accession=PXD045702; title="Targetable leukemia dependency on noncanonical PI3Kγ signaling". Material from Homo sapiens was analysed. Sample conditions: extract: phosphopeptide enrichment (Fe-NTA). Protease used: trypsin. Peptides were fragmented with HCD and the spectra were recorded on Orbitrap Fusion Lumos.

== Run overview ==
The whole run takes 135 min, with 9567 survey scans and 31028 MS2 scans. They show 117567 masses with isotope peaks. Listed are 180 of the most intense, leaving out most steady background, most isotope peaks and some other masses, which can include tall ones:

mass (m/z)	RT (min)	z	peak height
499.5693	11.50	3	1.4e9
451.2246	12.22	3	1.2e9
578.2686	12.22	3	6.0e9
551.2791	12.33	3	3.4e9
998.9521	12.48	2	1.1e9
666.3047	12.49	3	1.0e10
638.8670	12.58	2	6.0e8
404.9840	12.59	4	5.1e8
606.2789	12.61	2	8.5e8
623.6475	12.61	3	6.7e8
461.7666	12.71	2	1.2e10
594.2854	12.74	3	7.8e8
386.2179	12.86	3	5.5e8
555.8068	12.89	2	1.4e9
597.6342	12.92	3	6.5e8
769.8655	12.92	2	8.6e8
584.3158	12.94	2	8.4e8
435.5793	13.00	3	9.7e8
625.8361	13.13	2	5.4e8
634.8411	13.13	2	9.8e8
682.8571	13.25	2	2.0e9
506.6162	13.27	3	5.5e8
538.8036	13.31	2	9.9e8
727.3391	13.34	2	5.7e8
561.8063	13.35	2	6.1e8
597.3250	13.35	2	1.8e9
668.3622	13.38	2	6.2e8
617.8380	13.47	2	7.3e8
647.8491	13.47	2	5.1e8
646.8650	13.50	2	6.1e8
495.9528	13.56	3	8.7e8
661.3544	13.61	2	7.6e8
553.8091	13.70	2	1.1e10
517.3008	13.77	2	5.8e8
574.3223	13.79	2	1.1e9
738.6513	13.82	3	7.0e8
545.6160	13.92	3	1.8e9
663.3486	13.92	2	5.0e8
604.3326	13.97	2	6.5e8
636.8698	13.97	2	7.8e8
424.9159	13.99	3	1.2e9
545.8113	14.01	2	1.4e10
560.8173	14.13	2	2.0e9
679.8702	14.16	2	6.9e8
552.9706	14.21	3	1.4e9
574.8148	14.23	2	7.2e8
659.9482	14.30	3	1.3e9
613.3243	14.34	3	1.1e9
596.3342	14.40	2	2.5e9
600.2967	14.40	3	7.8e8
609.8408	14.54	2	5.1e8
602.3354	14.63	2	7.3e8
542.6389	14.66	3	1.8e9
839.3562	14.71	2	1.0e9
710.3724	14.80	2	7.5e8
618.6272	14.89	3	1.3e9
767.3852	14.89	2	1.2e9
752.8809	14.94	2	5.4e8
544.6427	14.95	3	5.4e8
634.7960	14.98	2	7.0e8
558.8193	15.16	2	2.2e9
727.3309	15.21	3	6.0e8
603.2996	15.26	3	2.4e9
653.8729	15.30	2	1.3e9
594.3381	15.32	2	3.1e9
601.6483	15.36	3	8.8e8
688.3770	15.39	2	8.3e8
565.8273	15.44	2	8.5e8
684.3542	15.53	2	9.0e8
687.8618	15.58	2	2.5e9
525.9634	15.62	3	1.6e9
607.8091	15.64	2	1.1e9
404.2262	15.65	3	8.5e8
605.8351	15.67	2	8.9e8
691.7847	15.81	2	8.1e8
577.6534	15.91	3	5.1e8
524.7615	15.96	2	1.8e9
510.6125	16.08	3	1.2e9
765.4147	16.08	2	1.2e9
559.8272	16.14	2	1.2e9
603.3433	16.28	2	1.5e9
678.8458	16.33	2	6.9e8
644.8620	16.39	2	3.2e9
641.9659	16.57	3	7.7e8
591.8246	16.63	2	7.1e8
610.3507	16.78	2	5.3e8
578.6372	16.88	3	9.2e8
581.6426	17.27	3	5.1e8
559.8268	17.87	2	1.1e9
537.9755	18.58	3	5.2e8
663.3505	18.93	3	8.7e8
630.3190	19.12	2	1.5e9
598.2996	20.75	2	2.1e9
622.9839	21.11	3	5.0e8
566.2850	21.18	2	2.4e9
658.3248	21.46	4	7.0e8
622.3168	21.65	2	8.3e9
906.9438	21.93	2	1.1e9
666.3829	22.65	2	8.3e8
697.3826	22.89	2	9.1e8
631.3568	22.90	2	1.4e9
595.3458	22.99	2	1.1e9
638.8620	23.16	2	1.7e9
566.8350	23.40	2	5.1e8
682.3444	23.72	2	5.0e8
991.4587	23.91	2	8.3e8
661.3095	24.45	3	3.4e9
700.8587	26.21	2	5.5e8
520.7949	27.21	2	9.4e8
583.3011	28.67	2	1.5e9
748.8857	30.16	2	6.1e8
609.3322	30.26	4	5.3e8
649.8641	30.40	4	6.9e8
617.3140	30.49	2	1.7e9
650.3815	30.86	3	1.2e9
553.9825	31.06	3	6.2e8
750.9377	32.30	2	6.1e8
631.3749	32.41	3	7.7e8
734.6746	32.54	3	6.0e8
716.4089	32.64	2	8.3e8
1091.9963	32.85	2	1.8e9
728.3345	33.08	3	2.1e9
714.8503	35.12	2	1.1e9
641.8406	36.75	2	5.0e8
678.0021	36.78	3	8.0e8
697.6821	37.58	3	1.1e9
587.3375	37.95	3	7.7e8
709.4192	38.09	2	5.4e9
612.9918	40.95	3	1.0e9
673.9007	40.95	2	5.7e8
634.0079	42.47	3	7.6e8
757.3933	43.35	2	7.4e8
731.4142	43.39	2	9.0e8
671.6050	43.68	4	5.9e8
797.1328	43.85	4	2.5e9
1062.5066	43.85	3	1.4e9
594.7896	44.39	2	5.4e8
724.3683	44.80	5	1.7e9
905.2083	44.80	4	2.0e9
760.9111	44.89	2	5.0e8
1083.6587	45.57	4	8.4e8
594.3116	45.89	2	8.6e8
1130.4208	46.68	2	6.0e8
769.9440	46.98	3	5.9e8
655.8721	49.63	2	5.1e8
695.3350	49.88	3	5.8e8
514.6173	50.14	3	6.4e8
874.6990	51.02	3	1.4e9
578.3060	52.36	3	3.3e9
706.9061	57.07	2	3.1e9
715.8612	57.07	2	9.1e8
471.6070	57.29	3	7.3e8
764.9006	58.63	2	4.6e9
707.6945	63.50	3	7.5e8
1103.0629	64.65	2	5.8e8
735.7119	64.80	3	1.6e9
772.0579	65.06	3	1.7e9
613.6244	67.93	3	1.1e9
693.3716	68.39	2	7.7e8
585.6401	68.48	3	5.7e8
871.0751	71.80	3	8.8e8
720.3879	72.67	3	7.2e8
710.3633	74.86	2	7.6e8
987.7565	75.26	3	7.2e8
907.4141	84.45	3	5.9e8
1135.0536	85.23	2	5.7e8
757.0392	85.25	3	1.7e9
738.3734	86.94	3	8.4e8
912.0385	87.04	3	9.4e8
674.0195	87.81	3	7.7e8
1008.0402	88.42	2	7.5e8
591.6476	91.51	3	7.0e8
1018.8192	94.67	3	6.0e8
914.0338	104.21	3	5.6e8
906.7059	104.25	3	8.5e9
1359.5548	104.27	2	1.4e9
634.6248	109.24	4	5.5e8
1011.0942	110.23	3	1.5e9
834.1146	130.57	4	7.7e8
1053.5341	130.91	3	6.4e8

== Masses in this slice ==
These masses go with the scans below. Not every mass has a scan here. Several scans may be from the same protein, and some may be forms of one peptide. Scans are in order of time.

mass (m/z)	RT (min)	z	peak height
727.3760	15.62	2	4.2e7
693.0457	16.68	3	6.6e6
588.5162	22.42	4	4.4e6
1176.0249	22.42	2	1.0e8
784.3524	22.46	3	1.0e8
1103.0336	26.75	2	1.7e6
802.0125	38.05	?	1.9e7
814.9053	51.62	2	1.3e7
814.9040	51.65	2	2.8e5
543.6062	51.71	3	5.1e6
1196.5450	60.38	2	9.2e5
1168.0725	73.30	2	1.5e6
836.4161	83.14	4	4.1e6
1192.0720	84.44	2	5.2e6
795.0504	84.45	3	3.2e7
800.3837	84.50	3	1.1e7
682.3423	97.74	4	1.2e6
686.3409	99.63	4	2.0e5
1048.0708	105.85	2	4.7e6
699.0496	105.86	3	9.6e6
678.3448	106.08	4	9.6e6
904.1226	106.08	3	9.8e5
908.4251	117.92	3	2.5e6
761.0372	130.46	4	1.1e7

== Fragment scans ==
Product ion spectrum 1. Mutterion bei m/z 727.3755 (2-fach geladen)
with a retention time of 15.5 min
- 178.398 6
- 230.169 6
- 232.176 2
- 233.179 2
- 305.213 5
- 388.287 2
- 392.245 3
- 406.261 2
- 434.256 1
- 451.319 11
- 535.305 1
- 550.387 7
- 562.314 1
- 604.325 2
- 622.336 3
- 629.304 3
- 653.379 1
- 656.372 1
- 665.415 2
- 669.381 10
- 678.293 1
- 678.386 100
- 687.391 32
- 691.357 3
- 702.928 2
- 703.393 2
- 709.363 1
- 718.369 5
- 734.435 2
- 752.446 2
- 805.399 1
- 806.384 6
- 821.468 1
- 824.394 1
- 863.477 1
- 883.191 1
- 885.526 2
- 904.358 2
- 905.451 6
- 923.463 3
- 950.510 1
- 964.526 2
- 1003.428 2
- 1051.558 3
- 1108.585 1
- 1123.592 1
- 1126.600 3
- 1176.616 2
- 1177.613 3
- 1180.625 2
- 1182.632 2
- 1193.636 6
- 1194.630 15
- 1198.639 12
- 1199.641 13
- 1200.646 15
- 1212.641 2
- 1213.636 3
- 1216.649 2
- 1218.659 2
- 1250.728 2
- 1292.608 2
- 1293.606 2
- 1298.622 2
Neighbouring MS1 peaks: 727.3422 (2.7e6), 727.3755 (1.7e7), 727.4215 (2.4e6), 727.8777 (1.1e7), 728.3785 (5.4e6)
Matched peaks:
451.319  y1+
550.387  y2+
665.415  y3+
392.245  b1+
622.336  b3+
904.358  b5+
1003.428  b6+
734.435  y4-H3PO4+
863.477  y5-H3PO4+
964.526  y6-H3PO4+
604.325  b3-H2O+
691.357  b4-H3PO4+
806.384  b5-H3PO4+
905.451  b6-H3PO4+
678.386  parent-H3PO4++
718.369  parent-H2O++
305.213  intact tag
Peptide: (tmtpro)-STES(ph)DVK(tmtpro) (probable); or (tmtpro)-ST(ph)ESDVK(tmtpro) (outside chance)
From: Ribosomal biogenesis protein LAS1L (LAS1L, Q9Y4W2)

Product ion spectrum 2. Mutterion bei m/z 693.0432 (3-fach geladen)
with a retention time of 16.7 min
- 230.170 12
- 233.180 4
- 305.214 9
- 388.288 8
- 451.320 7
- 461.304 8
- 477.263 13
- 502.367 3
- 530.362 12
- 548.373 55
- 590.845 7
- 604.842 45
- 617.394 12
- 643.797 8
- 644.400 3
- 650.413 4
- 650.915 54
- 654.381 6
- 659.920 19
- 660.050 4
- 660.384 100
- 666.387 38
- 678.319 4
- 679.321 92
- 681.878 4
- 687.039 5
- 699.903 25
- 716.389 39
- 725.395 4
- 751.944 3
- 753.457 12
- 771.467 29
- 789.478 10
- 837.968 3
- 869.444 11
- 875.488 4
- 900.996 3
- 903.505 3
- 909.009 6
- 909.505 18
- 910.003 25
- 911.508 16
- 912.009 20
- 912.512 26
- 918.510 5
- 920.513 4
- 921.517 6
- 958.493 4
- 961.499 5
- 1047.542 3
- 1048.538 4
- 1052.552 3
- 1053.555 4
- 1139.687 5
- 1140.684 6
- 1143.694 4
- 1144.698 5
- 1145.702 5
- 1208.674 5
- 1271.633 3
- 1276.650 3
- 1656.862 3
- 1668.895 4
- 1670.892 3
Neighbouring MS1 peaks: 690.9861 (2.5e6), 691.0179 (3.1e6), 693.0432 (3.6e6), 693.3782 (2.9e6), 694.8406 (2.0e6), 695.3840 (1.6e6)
Matched peaks:
451.320  y1+
548.373  y2+
869.444  y5+
699.903  y7++
477.263  b2+
679.321  b4+
1208.674  b6+
604.842  b6++
681.878  b8++
530.362  y2-H2O+
617.394  y3-H3PO4+
771.467  y5-H3PO4+
650.915  y7-H3PO4++
751.944  y9-H3PO4++
716.389  b9-H3PO4++
660.384  parent-H3PO4+++
687.039  parent-H2O+++
305.214  intact tag
Peptide: (tmtpro)-GDSDPK(tmtpro)PGS(ph)PK(tmtpro) (secure)
From: PHD finger protein 20 (PHF20, Q9BVI0)

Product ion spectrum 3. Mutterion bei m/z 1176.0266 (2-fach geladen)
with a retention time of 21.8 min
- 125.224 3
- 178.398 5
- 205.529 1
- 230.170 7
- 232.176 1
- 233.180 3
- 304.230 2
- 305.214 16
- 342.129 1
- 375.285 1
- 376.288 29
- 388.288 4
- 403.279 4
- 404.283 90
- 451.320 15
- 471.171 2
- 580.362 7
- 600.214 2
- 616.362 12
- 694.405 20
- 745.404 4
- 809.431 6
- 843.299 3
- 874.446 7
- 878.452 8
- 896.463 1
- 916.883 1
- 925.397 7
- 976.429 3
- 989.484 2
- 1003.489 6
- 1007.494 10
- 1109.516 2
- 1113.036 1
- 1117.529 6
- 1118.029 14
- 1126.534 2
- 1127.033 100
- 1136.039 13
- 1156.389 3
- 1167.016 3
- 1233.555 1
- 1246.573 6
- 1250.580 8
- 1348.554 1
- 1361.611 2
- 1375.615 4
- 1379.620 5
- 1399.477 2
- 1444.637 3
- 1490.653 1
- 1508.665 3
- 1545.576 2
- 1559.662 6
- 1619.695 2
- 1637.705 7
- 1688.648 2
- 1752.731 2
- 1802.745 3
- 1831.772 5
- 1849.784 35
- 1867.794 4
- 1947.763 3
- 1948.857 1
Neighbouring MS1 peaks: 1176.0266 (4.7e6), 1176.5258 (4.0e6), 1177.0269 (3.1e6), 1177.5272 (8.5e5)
Matched peaks:
451.320  y1+
580.362  y2+
694.405  y3+
809.431  y4+
976.429  y5+
1348.554  y8+
1947.763  y13+
404.283  b1+
616.362  b3+
745.404  b4+
874.446  b5+
1003.489  b6+
1117.529  b7+
1246.573  b8+
1375.615  b9+
878.452  y5-H3PO4+
1007.494  y6-H3PO4+
1250.580  y8-H3PO4+
1379.620  y9-H3PO4+
1508.665  y10-H3PO4+
1637.705  y11-H3PO4+
1752.731  y12-H3PO4+
1849.784  y13-H3PO4+
925.397  y13-H3PO4++
1444.637  b10-H3PO4+
1559.662  b11-H3PO4+
1802.745  b13-H3PO4+
376.288  a1+
1127.033  parent-H3PO4++
1167.016  parent-H2O++
342.129  internal PDE
471.171  internal PDEE
600.214  internal PDEEE
305.214  intact tag
Peptide: (tmtpro)-VPDEEENEES(ph)DNEK(tmtpro) (secure)
From: DNA topoisomerase 2-alpha (TOP2A, P11388)

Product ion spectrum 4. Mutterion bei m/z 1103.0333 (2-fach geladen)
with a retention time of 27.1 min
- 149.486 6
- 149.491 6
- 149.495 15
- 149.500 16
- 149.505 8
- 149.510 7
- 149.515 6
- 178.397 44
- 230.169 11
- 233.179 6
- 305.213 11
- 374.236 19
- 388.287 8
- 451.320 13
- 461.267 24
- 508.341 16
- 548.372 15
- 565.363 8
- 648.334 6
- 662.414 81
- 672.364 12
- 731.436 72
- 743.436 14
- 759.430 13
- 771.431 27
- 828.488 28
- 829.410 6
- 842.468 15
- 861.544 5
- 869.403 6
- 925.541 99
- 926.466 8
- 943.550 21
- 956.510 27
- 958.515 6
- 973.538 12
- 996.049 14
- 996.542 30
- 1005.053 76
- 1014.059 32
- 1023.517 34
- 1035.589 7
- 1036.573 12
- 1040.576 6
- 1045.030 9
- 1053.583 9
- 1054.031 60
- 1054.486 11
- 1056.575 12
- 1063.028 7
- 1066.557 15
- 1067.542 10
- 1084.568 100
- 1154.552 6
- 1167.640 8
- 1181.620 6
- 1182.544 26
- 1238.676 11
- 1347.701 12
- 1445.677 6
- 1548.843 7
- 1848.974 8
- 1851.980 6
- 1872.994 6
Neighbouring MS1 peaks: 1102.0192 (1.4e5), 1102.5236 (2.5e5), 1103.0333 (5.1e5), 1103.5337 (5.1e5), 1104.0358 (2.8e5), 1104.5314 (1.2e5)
Matched peaks:
451.320  y1+
508.341  y2+
565.363  y3+
662.414  y4+
829.410  y5+
926.466  y6+
1023.517  y7+
869.403  b5+
1054.486  b7+
1182.544  b8+
731.436  y5-H3PO4+
828.488  y6-H3PO4+
925.541  y7-H3PO4+
1167.640  y9-H3PO4+
1238.676  y10-H3PO4+
1548.843  y13-H3PO4+
461.267  b2-H3PO4+
672.364  b4-H3PO4+
771.431  b5-H3PO4+
842.468  b6-H3PO4+
956.510  b7-H3PO4+
1084.568  b8-H3PO4+
1181.620  b9-H3PO4+
1445.677  b11-H3PO4+
1154.552  a8+
305.213  intact tag
Peptide: (tmtpro)-S(ph)SPNVANQPPS(ph)PGGK(tmtpro) (favoured); or (tmtpro)-SS(ph)PNVANQPPS(ph)PGGK(tmtpro) (outside chance)
From: Afadin (AFDN, P55196)

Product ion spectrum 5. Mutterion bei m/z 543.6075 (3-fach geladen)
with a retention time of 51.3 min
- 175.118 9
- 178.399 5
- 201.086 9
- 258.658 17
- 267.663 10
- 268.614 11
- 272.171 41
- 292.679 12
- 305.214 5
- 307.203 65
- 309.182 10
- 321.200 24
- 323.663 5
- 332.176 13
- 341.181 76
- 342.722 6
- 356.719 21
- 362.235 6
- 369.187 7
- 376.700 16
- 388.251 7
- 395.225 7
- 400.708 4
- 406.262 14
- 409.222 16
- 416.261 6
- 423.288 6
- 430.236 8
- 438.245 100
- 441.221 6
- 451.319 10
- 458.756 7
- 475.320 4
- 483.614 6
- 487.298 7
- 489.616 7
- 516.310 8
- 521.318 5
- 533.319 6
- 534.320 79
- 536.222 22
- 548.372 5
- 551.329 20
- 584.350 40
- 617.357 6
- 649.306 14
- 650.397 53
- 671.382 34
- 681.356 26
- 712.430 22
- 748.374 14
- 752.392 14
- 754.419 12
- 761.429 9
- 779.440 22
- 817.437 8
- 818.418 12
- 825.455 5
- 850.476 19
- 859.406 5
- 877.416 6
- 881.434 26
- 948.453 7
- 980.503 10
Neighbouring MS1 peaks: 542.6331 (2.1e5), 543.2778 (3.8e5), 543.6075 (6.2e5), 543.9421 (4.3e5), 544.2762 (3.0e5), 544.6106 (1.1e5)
Matched peaks:
175.118  y1+
272.171  y2+
536.222  y4+
268.614  y4++
649.306  y5+
748.374  y6+
877.416  y7+
948.453  y8+
406.262  b1+
534.320  b2+
681.356  b3+
752.392  b4+
881.434  b5+
980.503  b6+
438.245  y4-H3PO4+
551.329  y5-H3PO4+
650.397  y6-H3PO4+
779.440  y7-H3PO4+
859.406  y7-H2O+
850.476  y8-H3PO4+
516.310  b2-H2O+
617.357  b3-CH4SO+
817.437  b5-CH4SO+
201.086  internal AE
305.214  intact tag
Peptide: (tmtpro)-TQM(ox)AEVLPS(ph)PR (secure)
From: DNA topoisomerase 2-alpha (TOP2A, P11388)

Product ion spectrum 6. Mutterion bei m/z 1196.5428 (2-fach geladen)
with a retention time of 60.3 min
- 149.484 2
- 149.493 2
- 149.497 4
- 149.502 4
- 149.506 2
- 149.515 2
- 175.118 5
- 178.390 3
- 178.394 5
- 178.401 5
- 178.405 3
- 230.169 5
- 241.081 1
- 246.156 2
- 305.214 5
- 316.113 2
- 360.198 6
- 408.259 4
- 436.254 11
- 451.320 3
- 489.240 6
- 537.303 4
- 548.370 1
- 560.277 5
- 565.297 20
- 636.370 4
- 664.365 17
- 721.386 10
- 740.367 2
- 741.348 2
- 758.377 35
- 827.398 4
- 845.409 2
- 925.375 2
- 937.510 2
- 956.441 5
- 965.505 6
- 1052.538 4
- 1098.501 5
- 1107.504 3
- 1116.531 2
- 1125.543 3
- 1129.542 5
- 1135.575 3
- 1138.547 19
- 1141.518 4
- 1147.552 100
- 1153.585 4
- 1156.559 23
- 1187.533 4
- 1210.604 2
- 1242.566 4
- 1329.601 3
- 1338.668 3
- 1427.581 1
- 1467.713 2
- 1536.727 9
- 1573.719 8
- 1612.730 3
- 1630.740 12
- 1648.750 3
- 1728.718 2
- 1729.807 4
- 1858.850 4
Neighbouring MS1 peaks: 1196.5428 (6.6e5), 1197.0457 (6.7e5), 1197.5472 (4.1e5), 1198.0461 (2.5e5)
Matched peaks:
175.118  y1+
246.156  y2+
360.198  y3+
489.240  y4+
560.277  y5+
758.377  y7+
925.375  y8+
1427.581  y13+
1728.718  y16+
436.254  b1+
565.297  b2+
664.365  b3+
721.386  b4+
965.505  b6+
1052.538  b7+
1153.585  b8+
1210.604  b9+
1338.668  b10+
1467.713  b11+
740.367  y7-H2O+
741.348  y7-NH3+
827.398  y8-H3PO4+
956.441  y9-H3PO4+
1141.518  y11-H3PO4+
1242.566  y12-H3PO4+
1329.601  y13-H3PO4+
1573.719  y15-H3PO4+
1630.740  y16-H3PO4+
1729.807  y17-H3PO4+
1858.850  y18-H3PO4+
1135.575  b8-H2O+
1536.727  b12-H3PO4+
408.259  a1+
537.303  a2+
636.370  a3+
937.510  a6+
1147.552  parent-H3PO4++
1187.533  parent-H2O++
305.214  intact tag
Peptide: (tmtpro)-MEVGPFSTGQES(ph)PTAENAR (secure)
From: Ribosomal biogenesis protein LAS1L (LAS1L, Q9Y4W2)

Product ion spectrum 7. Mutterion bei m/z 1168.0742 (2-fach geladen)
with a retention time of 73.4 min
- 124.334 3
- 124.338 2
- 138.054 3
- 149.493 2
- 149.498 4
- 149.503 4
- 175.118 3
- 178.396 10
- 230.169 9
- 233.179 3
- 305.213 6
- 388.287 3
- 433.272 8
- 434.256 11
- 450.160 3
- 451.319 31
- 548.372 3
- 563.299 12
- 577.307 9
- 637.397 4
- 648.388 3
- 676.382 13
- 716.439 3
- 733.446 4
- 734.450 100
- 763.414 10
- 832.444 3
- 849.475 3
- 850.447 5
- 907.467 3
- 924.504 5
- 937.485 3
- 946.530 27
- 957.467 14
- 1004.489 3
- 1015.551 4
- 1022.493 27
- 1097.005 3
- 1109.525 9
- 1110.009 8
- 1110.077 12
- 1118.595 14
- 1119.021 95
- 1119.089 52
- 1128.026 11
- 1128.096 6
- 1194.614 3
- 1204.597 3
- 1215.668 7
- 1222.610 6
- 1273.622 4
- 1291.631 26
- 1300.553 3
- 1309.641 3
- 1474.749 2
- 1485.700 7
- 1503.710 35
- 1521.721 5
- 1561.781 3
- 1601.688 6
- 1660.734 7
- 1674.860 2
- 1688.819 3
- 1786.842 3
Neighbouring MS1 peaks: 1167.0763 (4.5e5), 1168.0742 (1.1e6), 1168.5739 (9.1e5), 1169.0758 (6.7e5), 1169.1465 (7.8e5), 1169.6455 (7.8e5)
Matched peaks:
451.319  y1+
637.397  y2+
734.450  y3+
849.475  y4+
946.530  y5+
1485.700  y10+
434.256  b1+
563.299  b2+
676.382  b3+
763.414  b4+
850.447  b5+
907.467  b6+
1022.493  b7+
1109.525  b8+
1222.610  b9+
1601.688  b12+
716.439  y3-H2O+
1015.551  y6-H3PO4+
1215.668  y8-H3PO4+
1474.749  y11-H3PO4+
1561.781  y12-H3PO4+
1674.860  y13-H3PO4+
1004.489  b7-H2O+
1204.597  b9-H2O+
1291.631  b10-H3PO4+
1503.710  b12-H3PO4+
1786.842  b14-H3PO4+
648.388  a3+
1194.614  a9+
1119.089  parent-H3PO4++
305.213  intact tag
Peptide: (tmtpro)-EELSSGDSLS(ph)PDPWK(tmtpro) (secure)
From: Afadin (AFDN, P55196)

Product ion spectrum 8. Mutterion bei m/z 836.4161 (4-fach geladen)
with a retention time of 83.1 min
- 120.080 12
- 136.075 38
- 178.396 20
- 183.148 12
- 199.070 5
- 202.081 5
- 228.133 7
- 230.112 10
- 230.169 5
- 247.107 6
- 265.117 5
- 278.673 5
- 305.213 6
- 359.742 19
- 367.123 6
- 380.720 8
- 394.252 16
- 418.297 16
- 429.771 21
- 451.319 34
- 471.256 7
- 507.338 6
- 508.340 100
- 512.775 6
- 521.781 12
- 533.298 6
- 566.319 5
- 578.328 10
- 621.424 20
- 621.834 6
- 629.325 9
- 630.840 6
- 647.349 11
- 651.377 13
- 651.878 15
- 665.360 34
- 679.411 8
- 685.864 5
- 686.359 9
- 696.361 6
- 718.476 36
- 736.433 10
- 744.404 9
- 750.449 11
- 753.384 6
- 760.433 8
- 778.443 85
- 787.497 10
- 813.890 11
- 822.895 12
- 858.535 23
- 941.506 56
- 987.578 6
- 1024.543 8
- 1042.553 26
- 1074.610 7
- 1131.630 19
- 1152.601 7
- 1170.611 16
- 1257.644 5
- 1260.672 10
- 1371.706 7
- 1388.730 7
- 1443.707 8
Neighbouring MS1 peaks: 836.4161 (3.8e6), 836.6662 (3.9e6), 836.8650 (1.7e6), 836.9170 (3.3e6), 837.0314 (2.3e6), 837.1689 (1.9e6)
Matched peaks:
451.319  y1+
508.340  y2+
621.424  y3+
718.476  y4+
359.742  y4++
418.297  b1+
578.328  b2+
665.360  b3+
778.443  b4+
941.506  b5+
1042.553  b6+
1170.611  b7+
1257.644  b8+
1443.707  b10+
787.497  y5-H3PO4+
394.252  y5-H3PO4++
858.535  y6-H3PO4+
429.771  y6-H3PO4++
987.578  y7-H3PO4+
1074.610  y8-H3PO4+
1131.630  y9-H3PO4+
566.319  y9-H3PO4++
1260.672  y10-H3PO4+
630.840  y10-H3PO4++
1388.730  y11-H3PO4+
744.404  y12-H3PO4++
647.349  b3-H2O+
760.433  b4-H2O+
1024.543  b6-H2O+
1152.601  b7-H2O+
750.449  a4+
202.081  internal NS
228.133  internal VQ
230.112  internal TQ
247.107  internal YT-H2O
265.117  internal YT
136.075  imm(Y)
305.213  intact tag
Peptide: (tmtpro)-IC(cam)SIYTQSGENSLVQEGSEAS(ph)PIGK(tmtpro) (secure)
From: Ribosomal biogenesis protein LAS1L (LAS1L, Q9Y4W2)

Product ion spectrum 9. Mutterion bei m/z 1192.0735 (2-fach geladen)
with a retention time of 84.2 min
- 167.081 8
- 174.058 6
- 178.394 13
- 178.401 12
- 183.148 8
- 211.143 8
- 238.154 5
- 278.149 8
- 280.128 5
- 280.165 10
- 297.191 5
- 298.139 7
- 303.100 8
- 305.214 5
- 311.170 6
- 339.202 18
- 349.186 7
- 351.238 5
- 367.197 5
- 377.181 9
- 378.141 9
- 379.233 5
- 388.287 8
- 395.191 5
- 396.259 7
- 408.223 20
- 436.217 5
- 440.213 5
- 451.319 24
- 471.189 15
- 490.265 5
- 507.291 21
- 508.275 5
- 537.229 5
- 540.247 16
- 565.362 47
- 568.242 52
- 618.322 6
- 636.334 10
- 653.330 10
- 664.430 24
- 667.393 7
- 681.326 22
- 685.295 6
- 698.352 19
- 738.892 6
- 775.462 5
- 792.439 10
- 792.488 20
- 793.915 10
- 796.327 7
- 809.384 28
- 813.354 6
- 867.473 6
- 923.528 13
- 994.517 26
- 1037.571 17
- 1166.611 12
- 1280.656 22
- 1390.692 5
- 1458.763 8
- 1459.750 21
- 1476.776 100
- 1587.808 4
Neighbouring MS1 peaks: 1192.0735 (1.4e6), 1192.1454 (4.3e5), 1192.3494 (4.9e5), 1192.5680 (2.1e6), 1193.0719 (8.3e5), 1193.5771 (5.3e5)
Matched peaks:
451.319  y1+
565.362  y2+
664.430  y3+
792.488  y4+
923.528  y5+
1037.571  y6+
1166.611  y7+
1280.656  y8+
1476.776  y10+
738.892  y10++
174.058  b1+
303.100  b2+
775.462  y4-NH3+
1458.763  y10-H2O+
1459.750  y10-NH3+
1587.808  y11-NH3+
793.915  y11-H2O++
471.189  b4-H3PO4+
568.242  b5-H3PO4+
681.326  b6-H3PO4+
809.384  b7-H3PO4+
183.148  internal PL-CO
211.143  internal PL
311.170  internal PVN
339.202  internal PLQ
378.141  internal S(ph)PL
440.213  internal PVNE
685.295  internal PVNENM
305.214  intact tag
Peptide: (ac)-MEVS(ph)PLQPVNENMQVNK(tmtpro) (secure)
From: DNA topoisomerase 2-alpha (TOP2A, P11388)

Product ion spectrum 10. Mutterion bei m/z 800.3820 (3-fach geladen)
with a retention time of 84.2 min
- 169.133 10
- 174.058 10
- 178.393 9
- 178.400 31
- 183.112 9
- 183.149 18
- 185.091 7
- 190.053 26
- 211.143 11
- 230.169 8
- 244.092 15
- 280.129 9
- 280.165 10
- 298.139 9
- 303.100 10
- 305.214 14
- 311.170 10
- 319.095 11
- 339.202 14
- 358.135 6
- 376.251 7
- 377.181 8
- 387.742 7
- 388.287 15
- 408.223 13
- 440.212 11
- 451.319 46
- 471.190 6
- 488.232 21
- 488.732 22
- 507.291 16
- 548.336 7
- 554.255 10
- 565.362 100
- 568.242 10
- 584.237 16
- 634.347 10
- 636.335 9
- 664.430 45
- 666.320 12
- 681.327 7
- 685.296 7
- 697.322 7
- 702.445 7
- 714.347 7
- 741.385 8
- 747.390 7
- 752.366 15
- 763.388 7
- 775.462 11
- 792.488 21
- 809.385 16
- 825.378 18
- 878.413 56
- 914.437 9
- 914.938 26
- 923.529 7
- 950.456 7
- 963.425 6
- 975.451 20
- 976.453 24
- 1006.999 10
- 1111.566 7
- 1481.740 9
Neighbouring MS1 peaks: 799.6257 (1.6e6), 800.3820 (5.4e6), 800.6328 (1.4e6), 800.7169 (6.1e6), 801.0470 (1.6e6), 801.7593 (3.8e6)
Against scan 9, this peptide measures about 15.99 Da heavier. Shared peaks include scan 9's y1+, y2+, y3+, y4+ and y5+. Moved by the same mass: scan 9's b1+ to 190.053, b2+ to 319.095.
Matched peaks:
451.319  y1+
565.362  y2+
664.430  y3+
792.488  y4+
923.529  y5+
190.053  b1+
319.095  b2+
548.336  y2-NH3+
775.462  y4-NH3+
584.237  b5-H3PO4+
697.322  b6-H3PO4+
825.378  b7-H3PO4+
311.170  internal PVN
339.202  internal PLQ
358.135  internal NEN
440.212  internal PVNE
554.255  internal PVNEN
685.296  internal PVNENM
305.214  intact tag
Peptide: (ac)-M(ox)EVS(ph)PLQPVNENMQVNK(tmtpro) (favoured); or (ac)-MEVS(ph)PLQPVNENM(ox)QVNK(tmtpro) (outside chance)
From: DNA topoisomerase 2-alpha (TOP2A, P11388)

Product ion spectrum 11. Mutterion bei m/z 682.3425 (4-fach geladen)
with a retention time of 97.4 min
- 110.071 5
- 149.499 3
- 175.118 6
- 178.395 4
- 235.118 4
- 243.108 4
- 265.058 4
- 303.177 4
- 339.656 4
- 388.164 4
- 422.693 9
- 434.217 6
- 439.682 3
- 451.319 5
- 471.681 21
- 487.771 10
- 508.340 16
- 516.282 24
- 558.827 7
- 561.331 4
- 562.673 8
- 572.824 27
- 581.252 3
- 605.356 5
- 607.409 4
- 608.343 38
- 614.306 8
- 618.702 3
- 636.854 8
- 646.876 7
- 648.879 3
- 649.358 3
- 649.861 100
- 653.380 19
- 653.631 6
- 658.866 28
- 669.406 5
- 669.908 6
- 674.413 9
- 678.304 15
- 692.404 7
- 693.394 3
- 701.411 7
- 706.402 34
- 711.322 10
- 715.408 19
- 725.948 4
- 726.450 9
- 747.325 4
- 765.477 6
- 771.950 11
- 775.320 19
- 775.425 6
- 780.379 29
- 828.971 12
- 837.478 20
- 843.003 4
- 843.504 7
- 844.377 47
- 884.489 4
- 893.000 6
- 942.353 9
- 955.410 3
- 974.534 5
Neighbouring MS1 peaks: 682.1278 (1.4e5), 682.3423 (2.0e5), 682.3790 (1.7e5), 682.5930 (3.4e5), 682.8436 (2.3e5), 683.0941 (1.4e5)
Matched peaks:
175.118  y1+
303.177  y2+
434.217  y3+
581.252  y4+
678.304  y5+
339.656  y5++
942.353  y7+
471.681  y7++
561.331  b3+
674.413  b4+
837.478  b5+
974.534  b6+
487.771  b6++
516.282  b7++
572.824  b8++
608.343  b9++
658.866  b10++
715.408  b11++
771.950  b12++
828.971  b13++
893.000  b14++
614.306  y5-CH4SO+
747.325  y6-H3PO4+
844.377  y7-H3PO4+
422.693  y7-H3PO4++
439.682  y7-CH4SO++
649.861  b10-H2O++
706.402  b11-H2O++
884.489  b14-NH3++
243.108  internal NQ
265.058  internal PS(ph)
110.071  imm(H)
Peptide: (tmtpro)-QGAIYHGLATLLNQPS(ph)PM(ox)MQR (probable); or (tmtpro)-QGAIYHGLATLLNQPS(ph)PMM(ox)QR (outside chance)
From: Afadin (AFDN, P55196)

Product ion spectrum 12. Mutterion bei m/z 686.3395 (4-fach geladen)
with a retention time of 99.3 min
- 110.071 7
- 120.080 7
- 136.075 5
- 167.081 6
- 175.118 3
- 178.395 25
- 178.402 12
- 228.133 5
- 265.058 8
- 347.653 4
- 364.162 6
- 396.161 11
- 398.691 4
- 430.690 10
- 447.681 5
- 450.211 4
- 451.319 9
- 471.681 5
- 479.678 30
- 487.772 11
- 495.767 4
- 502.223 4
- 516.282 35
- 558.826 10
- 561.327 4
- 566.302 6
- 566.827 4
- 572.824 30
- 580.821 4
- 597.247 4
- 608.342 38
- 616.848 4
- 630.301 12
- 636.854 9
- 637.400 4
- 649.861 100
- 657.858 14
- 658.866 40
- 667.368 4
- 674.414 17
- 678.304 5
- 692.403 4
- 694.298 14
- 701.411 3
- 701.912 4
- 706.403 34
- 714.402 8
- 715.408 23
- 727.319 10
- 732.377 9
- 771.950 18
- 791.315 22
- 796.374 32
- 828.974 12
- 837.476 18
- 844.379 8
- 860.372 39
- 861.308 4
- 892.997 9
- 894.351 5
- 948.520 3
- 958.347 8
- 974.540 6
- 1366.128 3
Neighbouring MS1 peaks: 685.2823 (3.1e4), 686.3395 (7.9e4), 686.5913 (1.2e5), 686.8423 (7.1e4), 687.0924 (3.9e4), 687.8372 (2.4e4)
Compared with scan 11, the neutral mass is about 15.99 Da heavier. The peaks in common include scan 11's b8++, b9++, b10++, b11++, b12++, b13++, b14++ and y1+. Moved by the same mass, divided by the ion's charge: that scan's y3+ to 450.211, y4+ to 597.247, y5+ to 694.298, y5++ to 347.653, y7+ to 958.347.
Matched peaks:
175.118  y1+
450.211  y3+
597.247  y4+
694.298  y5+
347.653  y5++
958.347  y7+
479.678  y7++
561.327  b3+
674.414  b4+
837.476  b5+
974.540  b6+
487.772  b6++
516.282  b7++
572.824  b8++
608.342  b9++
658.866  b10++
715.408  b11++
771.950  b12++
828.974  b13++
892.997  b14++
630.301  y5-CH4SO+
860.372  y7-H3PO4+
894.351  y7-CH4SO+
430.690  y7-H3PO4++
447.681  y7-CH4SO++
649.861  b10-H2O++
706.403  b11-H2O++
228.133  internal LN
265.058  internal PS(ph)
110.071  imm(H)
136.075  imm(Y)
Peptide: (tmtpro)-QGAIYHGLATLLNQPS(ph)PM(ox)M(ox)QR (secure)
From: Afadin (AFDN, P55196)

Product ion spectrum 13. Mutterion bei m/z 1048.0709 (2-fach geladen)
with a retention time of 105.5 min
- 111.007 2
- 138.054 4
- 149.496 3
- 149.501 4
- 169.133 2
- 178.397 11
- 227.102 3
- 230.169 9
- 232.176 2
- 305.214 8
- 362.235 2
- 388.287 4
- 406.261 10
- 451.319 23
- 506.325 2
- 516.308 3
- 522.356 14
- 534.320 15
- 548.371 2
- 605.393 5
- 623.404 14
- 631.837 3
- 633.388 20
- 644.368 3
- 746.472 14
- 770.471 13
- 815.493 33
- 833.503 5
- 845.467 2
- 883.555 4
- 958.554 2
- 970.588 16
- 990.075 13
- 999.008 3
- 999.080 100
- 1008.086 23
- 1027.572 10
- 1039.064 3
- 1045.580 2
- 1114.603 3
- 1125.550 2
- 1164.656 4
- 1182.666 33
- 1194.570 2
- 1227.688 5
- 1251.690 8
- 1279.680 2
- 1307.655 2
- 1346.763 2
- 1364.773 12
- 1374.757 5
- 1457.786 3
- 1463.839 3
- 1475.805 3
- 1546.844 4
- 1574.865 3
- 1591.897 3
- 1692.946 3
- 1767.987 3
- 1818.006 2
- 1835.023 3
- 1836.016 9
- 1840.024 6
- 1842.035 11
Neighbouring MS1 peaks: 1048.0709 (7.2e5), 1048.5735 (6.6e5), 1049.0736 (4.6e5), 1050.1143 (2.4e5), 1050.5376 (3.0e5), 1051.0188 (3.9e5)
Matched peaks:
451.319  y1+
522.356  y2+
623.404  y3+
770.471  y4+
883.555  y5+
970.588  y6+
1182.666  y8+
406.261  b1+
534.320  b2+
633.388  b3+
746.472  b4+
1125.550  b7+
1164.656  y8-H2O+
1251.690  y9-H3PO4+
1364.773  y10-H3PO4+
1463.839  y11-H3PO4+
1591.897  y12-H3PO4+
516.308  b2-H2O+
815.493  b5-H3PO4+
1027.572  b7-H3PO4+
1114.603  b8-H3PO4+
1194.570  b8-H2O+
1227.688  b9-H3PO4+
1307.655  b9-H2O+
1374.757  b10-H3PO4+
1475.805  b11-H3PO4+
1546.844  b12-H3PO4+
506.325  a2+
605.393  a3+
999.080  parent-H3PO4++
1039.064  parent-H2O++
305.214  intact tag
Peptide: (tmtpro)-TQVLS(ph)PDSLFTAK(tmtpro) (secure)
From: Afadin (AFDN, P55196)

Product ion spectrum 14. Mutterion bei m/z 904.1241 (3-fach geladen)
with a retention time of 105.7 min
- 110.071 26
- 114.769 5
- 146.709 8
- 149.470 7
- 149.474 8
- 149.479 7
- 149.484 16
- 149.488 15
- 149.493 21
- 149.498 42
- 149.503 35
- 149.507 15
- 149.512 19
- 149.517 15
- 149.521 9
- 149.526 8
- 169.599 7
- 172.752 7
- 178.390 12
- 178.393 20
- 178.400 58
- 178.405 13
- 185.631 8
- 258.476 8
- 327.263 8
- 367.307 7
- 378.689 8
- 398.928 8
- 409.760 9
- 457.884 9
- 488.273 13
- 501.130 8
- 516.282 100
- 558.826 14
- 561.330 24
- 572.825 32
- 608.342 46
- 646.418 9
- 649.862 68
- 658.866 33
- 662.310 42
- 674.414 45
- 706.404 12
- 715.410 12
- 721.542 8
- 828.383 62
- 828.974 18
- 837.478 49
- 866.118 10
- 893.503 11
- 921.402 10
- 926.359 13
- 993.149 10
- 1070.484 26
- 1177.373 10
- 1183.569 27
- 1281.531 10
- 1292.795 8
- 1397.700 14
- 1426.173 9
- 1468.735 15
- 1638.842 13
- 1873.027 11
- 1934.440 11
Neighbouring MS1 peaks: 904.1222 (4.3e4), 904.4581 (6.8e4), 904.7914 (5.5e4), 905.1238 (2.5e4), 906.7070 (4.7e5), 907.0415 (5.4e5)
Relative to scan 11, this peptide measures about 15.99 Da lighter. Recurring here: that scan's b4+, b5+, b7++, b8++, b9++, b10++, b11++ and b13++. Shifted by that mass: scan 11's y5+ to 662.310, y7+ to 926.359.
Matched peaks:
662.310  y5+
926.359  y7+
561.330  b3+
674.414  b4+
837.478  b5+
516.282  b7++
572.825  b8++
608.342  b9++
658.866  b10++
715.410  b11++
828.974  b13++
828.383  y7-H3PO4+
1070.484  y9-H3PO4+
1183.569  y10-H3PO4+
1397.700  y12-H3PO4+
1468.735  y13-H3PO4+
1638.842  y15-H3PO4+
649.862  b10-H2O++
706.404  b11-H2O++
646.418  a4+
110.071  imm(H)
Peptide: (tmtpro)-QGAIYHGLATLLNQPS(ph)PMMQR (secure)
From: Afadin (AFDN, P55196)

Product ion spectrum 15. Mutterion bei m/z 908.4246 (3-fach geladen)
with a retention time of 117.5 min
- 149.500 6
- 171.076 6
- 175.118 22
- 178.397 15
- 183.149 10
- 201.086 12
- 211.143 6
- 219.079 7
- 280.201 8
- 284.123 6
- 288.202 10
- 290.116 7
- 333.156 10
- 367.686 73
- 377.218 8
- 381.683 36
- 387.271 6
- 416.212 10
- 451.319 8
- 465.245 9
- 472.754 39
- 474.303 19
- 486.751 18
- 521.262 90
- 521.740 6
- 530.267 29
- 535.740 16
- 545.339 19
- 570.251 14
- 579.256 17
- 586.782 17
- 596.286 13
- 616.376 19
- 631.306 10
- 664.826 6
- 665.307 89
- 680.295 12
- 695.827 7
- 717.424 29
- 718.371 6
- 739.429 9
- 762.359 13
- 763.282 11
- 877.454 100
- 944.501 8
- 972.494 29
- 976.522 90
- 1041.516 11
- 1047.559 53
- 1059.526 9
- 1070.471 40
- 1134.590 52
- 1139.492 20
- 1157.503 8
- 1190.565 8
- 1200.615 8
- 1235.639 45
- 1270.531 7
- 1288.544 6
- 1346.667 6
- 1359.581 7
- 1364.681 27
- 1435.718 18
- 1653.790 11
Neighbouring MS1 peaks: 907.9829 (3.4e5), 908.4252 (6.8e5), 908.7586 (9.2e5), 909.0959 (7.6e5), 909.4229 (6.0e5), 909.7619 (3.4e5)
Matched peaks:
175.118  y1+
288.202  y2+
387.271  y3+
474.303  y4+
545.339  y5+
616.376  y6+
717.424  y7+
877.454  y8+
976.522  y9+
1047.559  y10+
1134.590  y11+
1235.639  y12+
1364.681  y13+
1435.718  y14+
1653.790  y16+
465.245  b1+
596.286  b2+
763.282  b3+
1070.471  b6+
1157.503  b7+
1288.544  b8+
1359.581  b9+
1346.667  y13-H2O+
665.307  b3-H3PO4+
762.359  b4-H3PO4+
972.494  b6-H3PO4+
1059.526  b7-H3PO4+
1139.492  b7-H2O+
1190.565  b8-H3PO4+
1270.531  b8-H2O+
183.149  internal PI-CO
201.086  internal AE
211.143  internal PI
219.079  internal SM
290.116  internal SMA
Peptide: (tmtpro)-C(cam)MS(ph)PPISMAETSAVC(cam)TAASVIR (secure)
From: 2-hydroxyacyl-CoA lyase 1 (HACL1, Q9UJ83)

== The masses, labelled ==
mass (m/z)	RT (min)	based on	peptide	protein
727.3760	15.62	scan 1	(tmtpro)-STES(ph)DVK(tmtpro) (site uncertain)	LAS1L
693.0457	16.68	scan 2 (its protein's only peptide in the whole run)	(tmtpro)-GDSDPK(tmtpro)PGS(ph)PK(tmtpro)	PHF20 (rests on one peptide)
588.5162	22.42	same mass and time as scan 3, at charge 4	(tmtpro)-VPDEEENEES(ph)DNEK(tmtpro)	TOP2A
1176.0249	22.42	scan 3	(tmtpro)-VPDEEENEES(ph)DNEK(tmtpro)	TOP2A
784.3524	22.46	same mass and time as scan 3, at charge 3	(tmtpro)-VPDEEENEES(ph)DNEK(tmtpro)	TOP2A
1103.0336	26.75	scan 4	(tmtpro)-S(ph)SPNVANQPPS(ph)PGGK(tmtpro) (site uncertain)	AFDN
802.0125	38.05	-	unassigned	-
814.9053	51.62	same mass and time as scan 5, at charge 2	(tmtpro)-TQM(ox)AEVLPS(ph)PR	TOP2A
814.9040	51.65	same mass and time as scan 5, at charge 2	(tmtpro)-TQM(ox)AEVLPS(ph)PR	TOP2A
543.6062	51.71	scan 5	(tmtpro)-TQM(ox)AEVLPS(ph)PR	TOP2A
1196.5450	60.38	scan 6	(tmtpro)-MEVGPFSTGQES(ph)PTAENAR	LAS1L
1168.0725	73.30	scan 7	(tmtpro)-EELSSGDSLS(ph)PDPWK(tmtpro)	AFDN
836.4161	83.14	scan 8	(tmtpro)-IC(cam)SIYTQSGENSLVQEGSEAS(ph)PIGK(tmtpro)	LAS1L
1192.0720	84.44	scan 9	(ac)-MEVS(ph)PLQPVNENMQVNK(tmtpro)	TOP2A
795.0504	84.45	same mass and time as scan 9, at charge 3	(ac)-MEVS(ph)PLQPVNENMQVNK(tmtpro)	TOP2A
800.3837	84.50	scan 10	(ac)-M(ox)EVS(ph)PLQPVNENMQVNK(tmtpro) (site uncertain)	TOP2A
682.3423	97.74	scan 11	(tmtpro)-QGAIYHGLATLLNQPS(ph)PM(ox)MQR (site uncertain)	AFDN
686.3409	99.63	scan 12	(tmtpro)-QGAIYHGLATLLNQPS(ph)PM(ox)M(ox)QR	AFDN
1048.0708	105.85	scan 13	(tmtpro)-TQVLS(ph)PDSLFTAK(tmtpro)	AFDN
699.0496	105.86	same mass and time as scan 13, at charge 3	(tmtpro)-TQVLS(ph)PDSLFTAK(tmtpro)	AFDN
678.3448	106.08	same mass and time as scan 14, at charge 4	(tmtpro)-QGAIYHGLATLLNQPS(ph)PMMQR	AFDN
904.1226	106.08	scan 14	(tmtpro)-QGAIYHGLATLLNQPS(ph)PMMQR	AFDN
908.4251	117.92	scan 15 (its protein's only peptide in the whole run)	(tmtpro)-C(cam)MS(ph)PPISMAETSAVC(cam)TAASVIR	HACL1 (rests on one peptide)
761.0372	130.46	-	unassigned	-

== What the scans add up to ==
- Scans 1, 6 and 8: 3 peptides of Ribosomal biogenesis protein LAS1L (LAS1L, Q9Y4W2). These scans cover residues 235-241, 503-527 and 606-624 of its 734 residues.
- Scans 3, 5, 9 and 10: 3 peptides of DNA topoisomerase 2-alpha (TOP2A, P11388). These scans cover residues 1-17, 1097-1110 and 1205-1215 of its 1531 residues.
- Scans 4, 7, 11, 12, 13 and 14: 4 peptides of Afadin (AFDN, P55196). These scans cover residues 1092-1112, 1172-1186, 1503-1517 and 1717-1729 of its 1824 residues.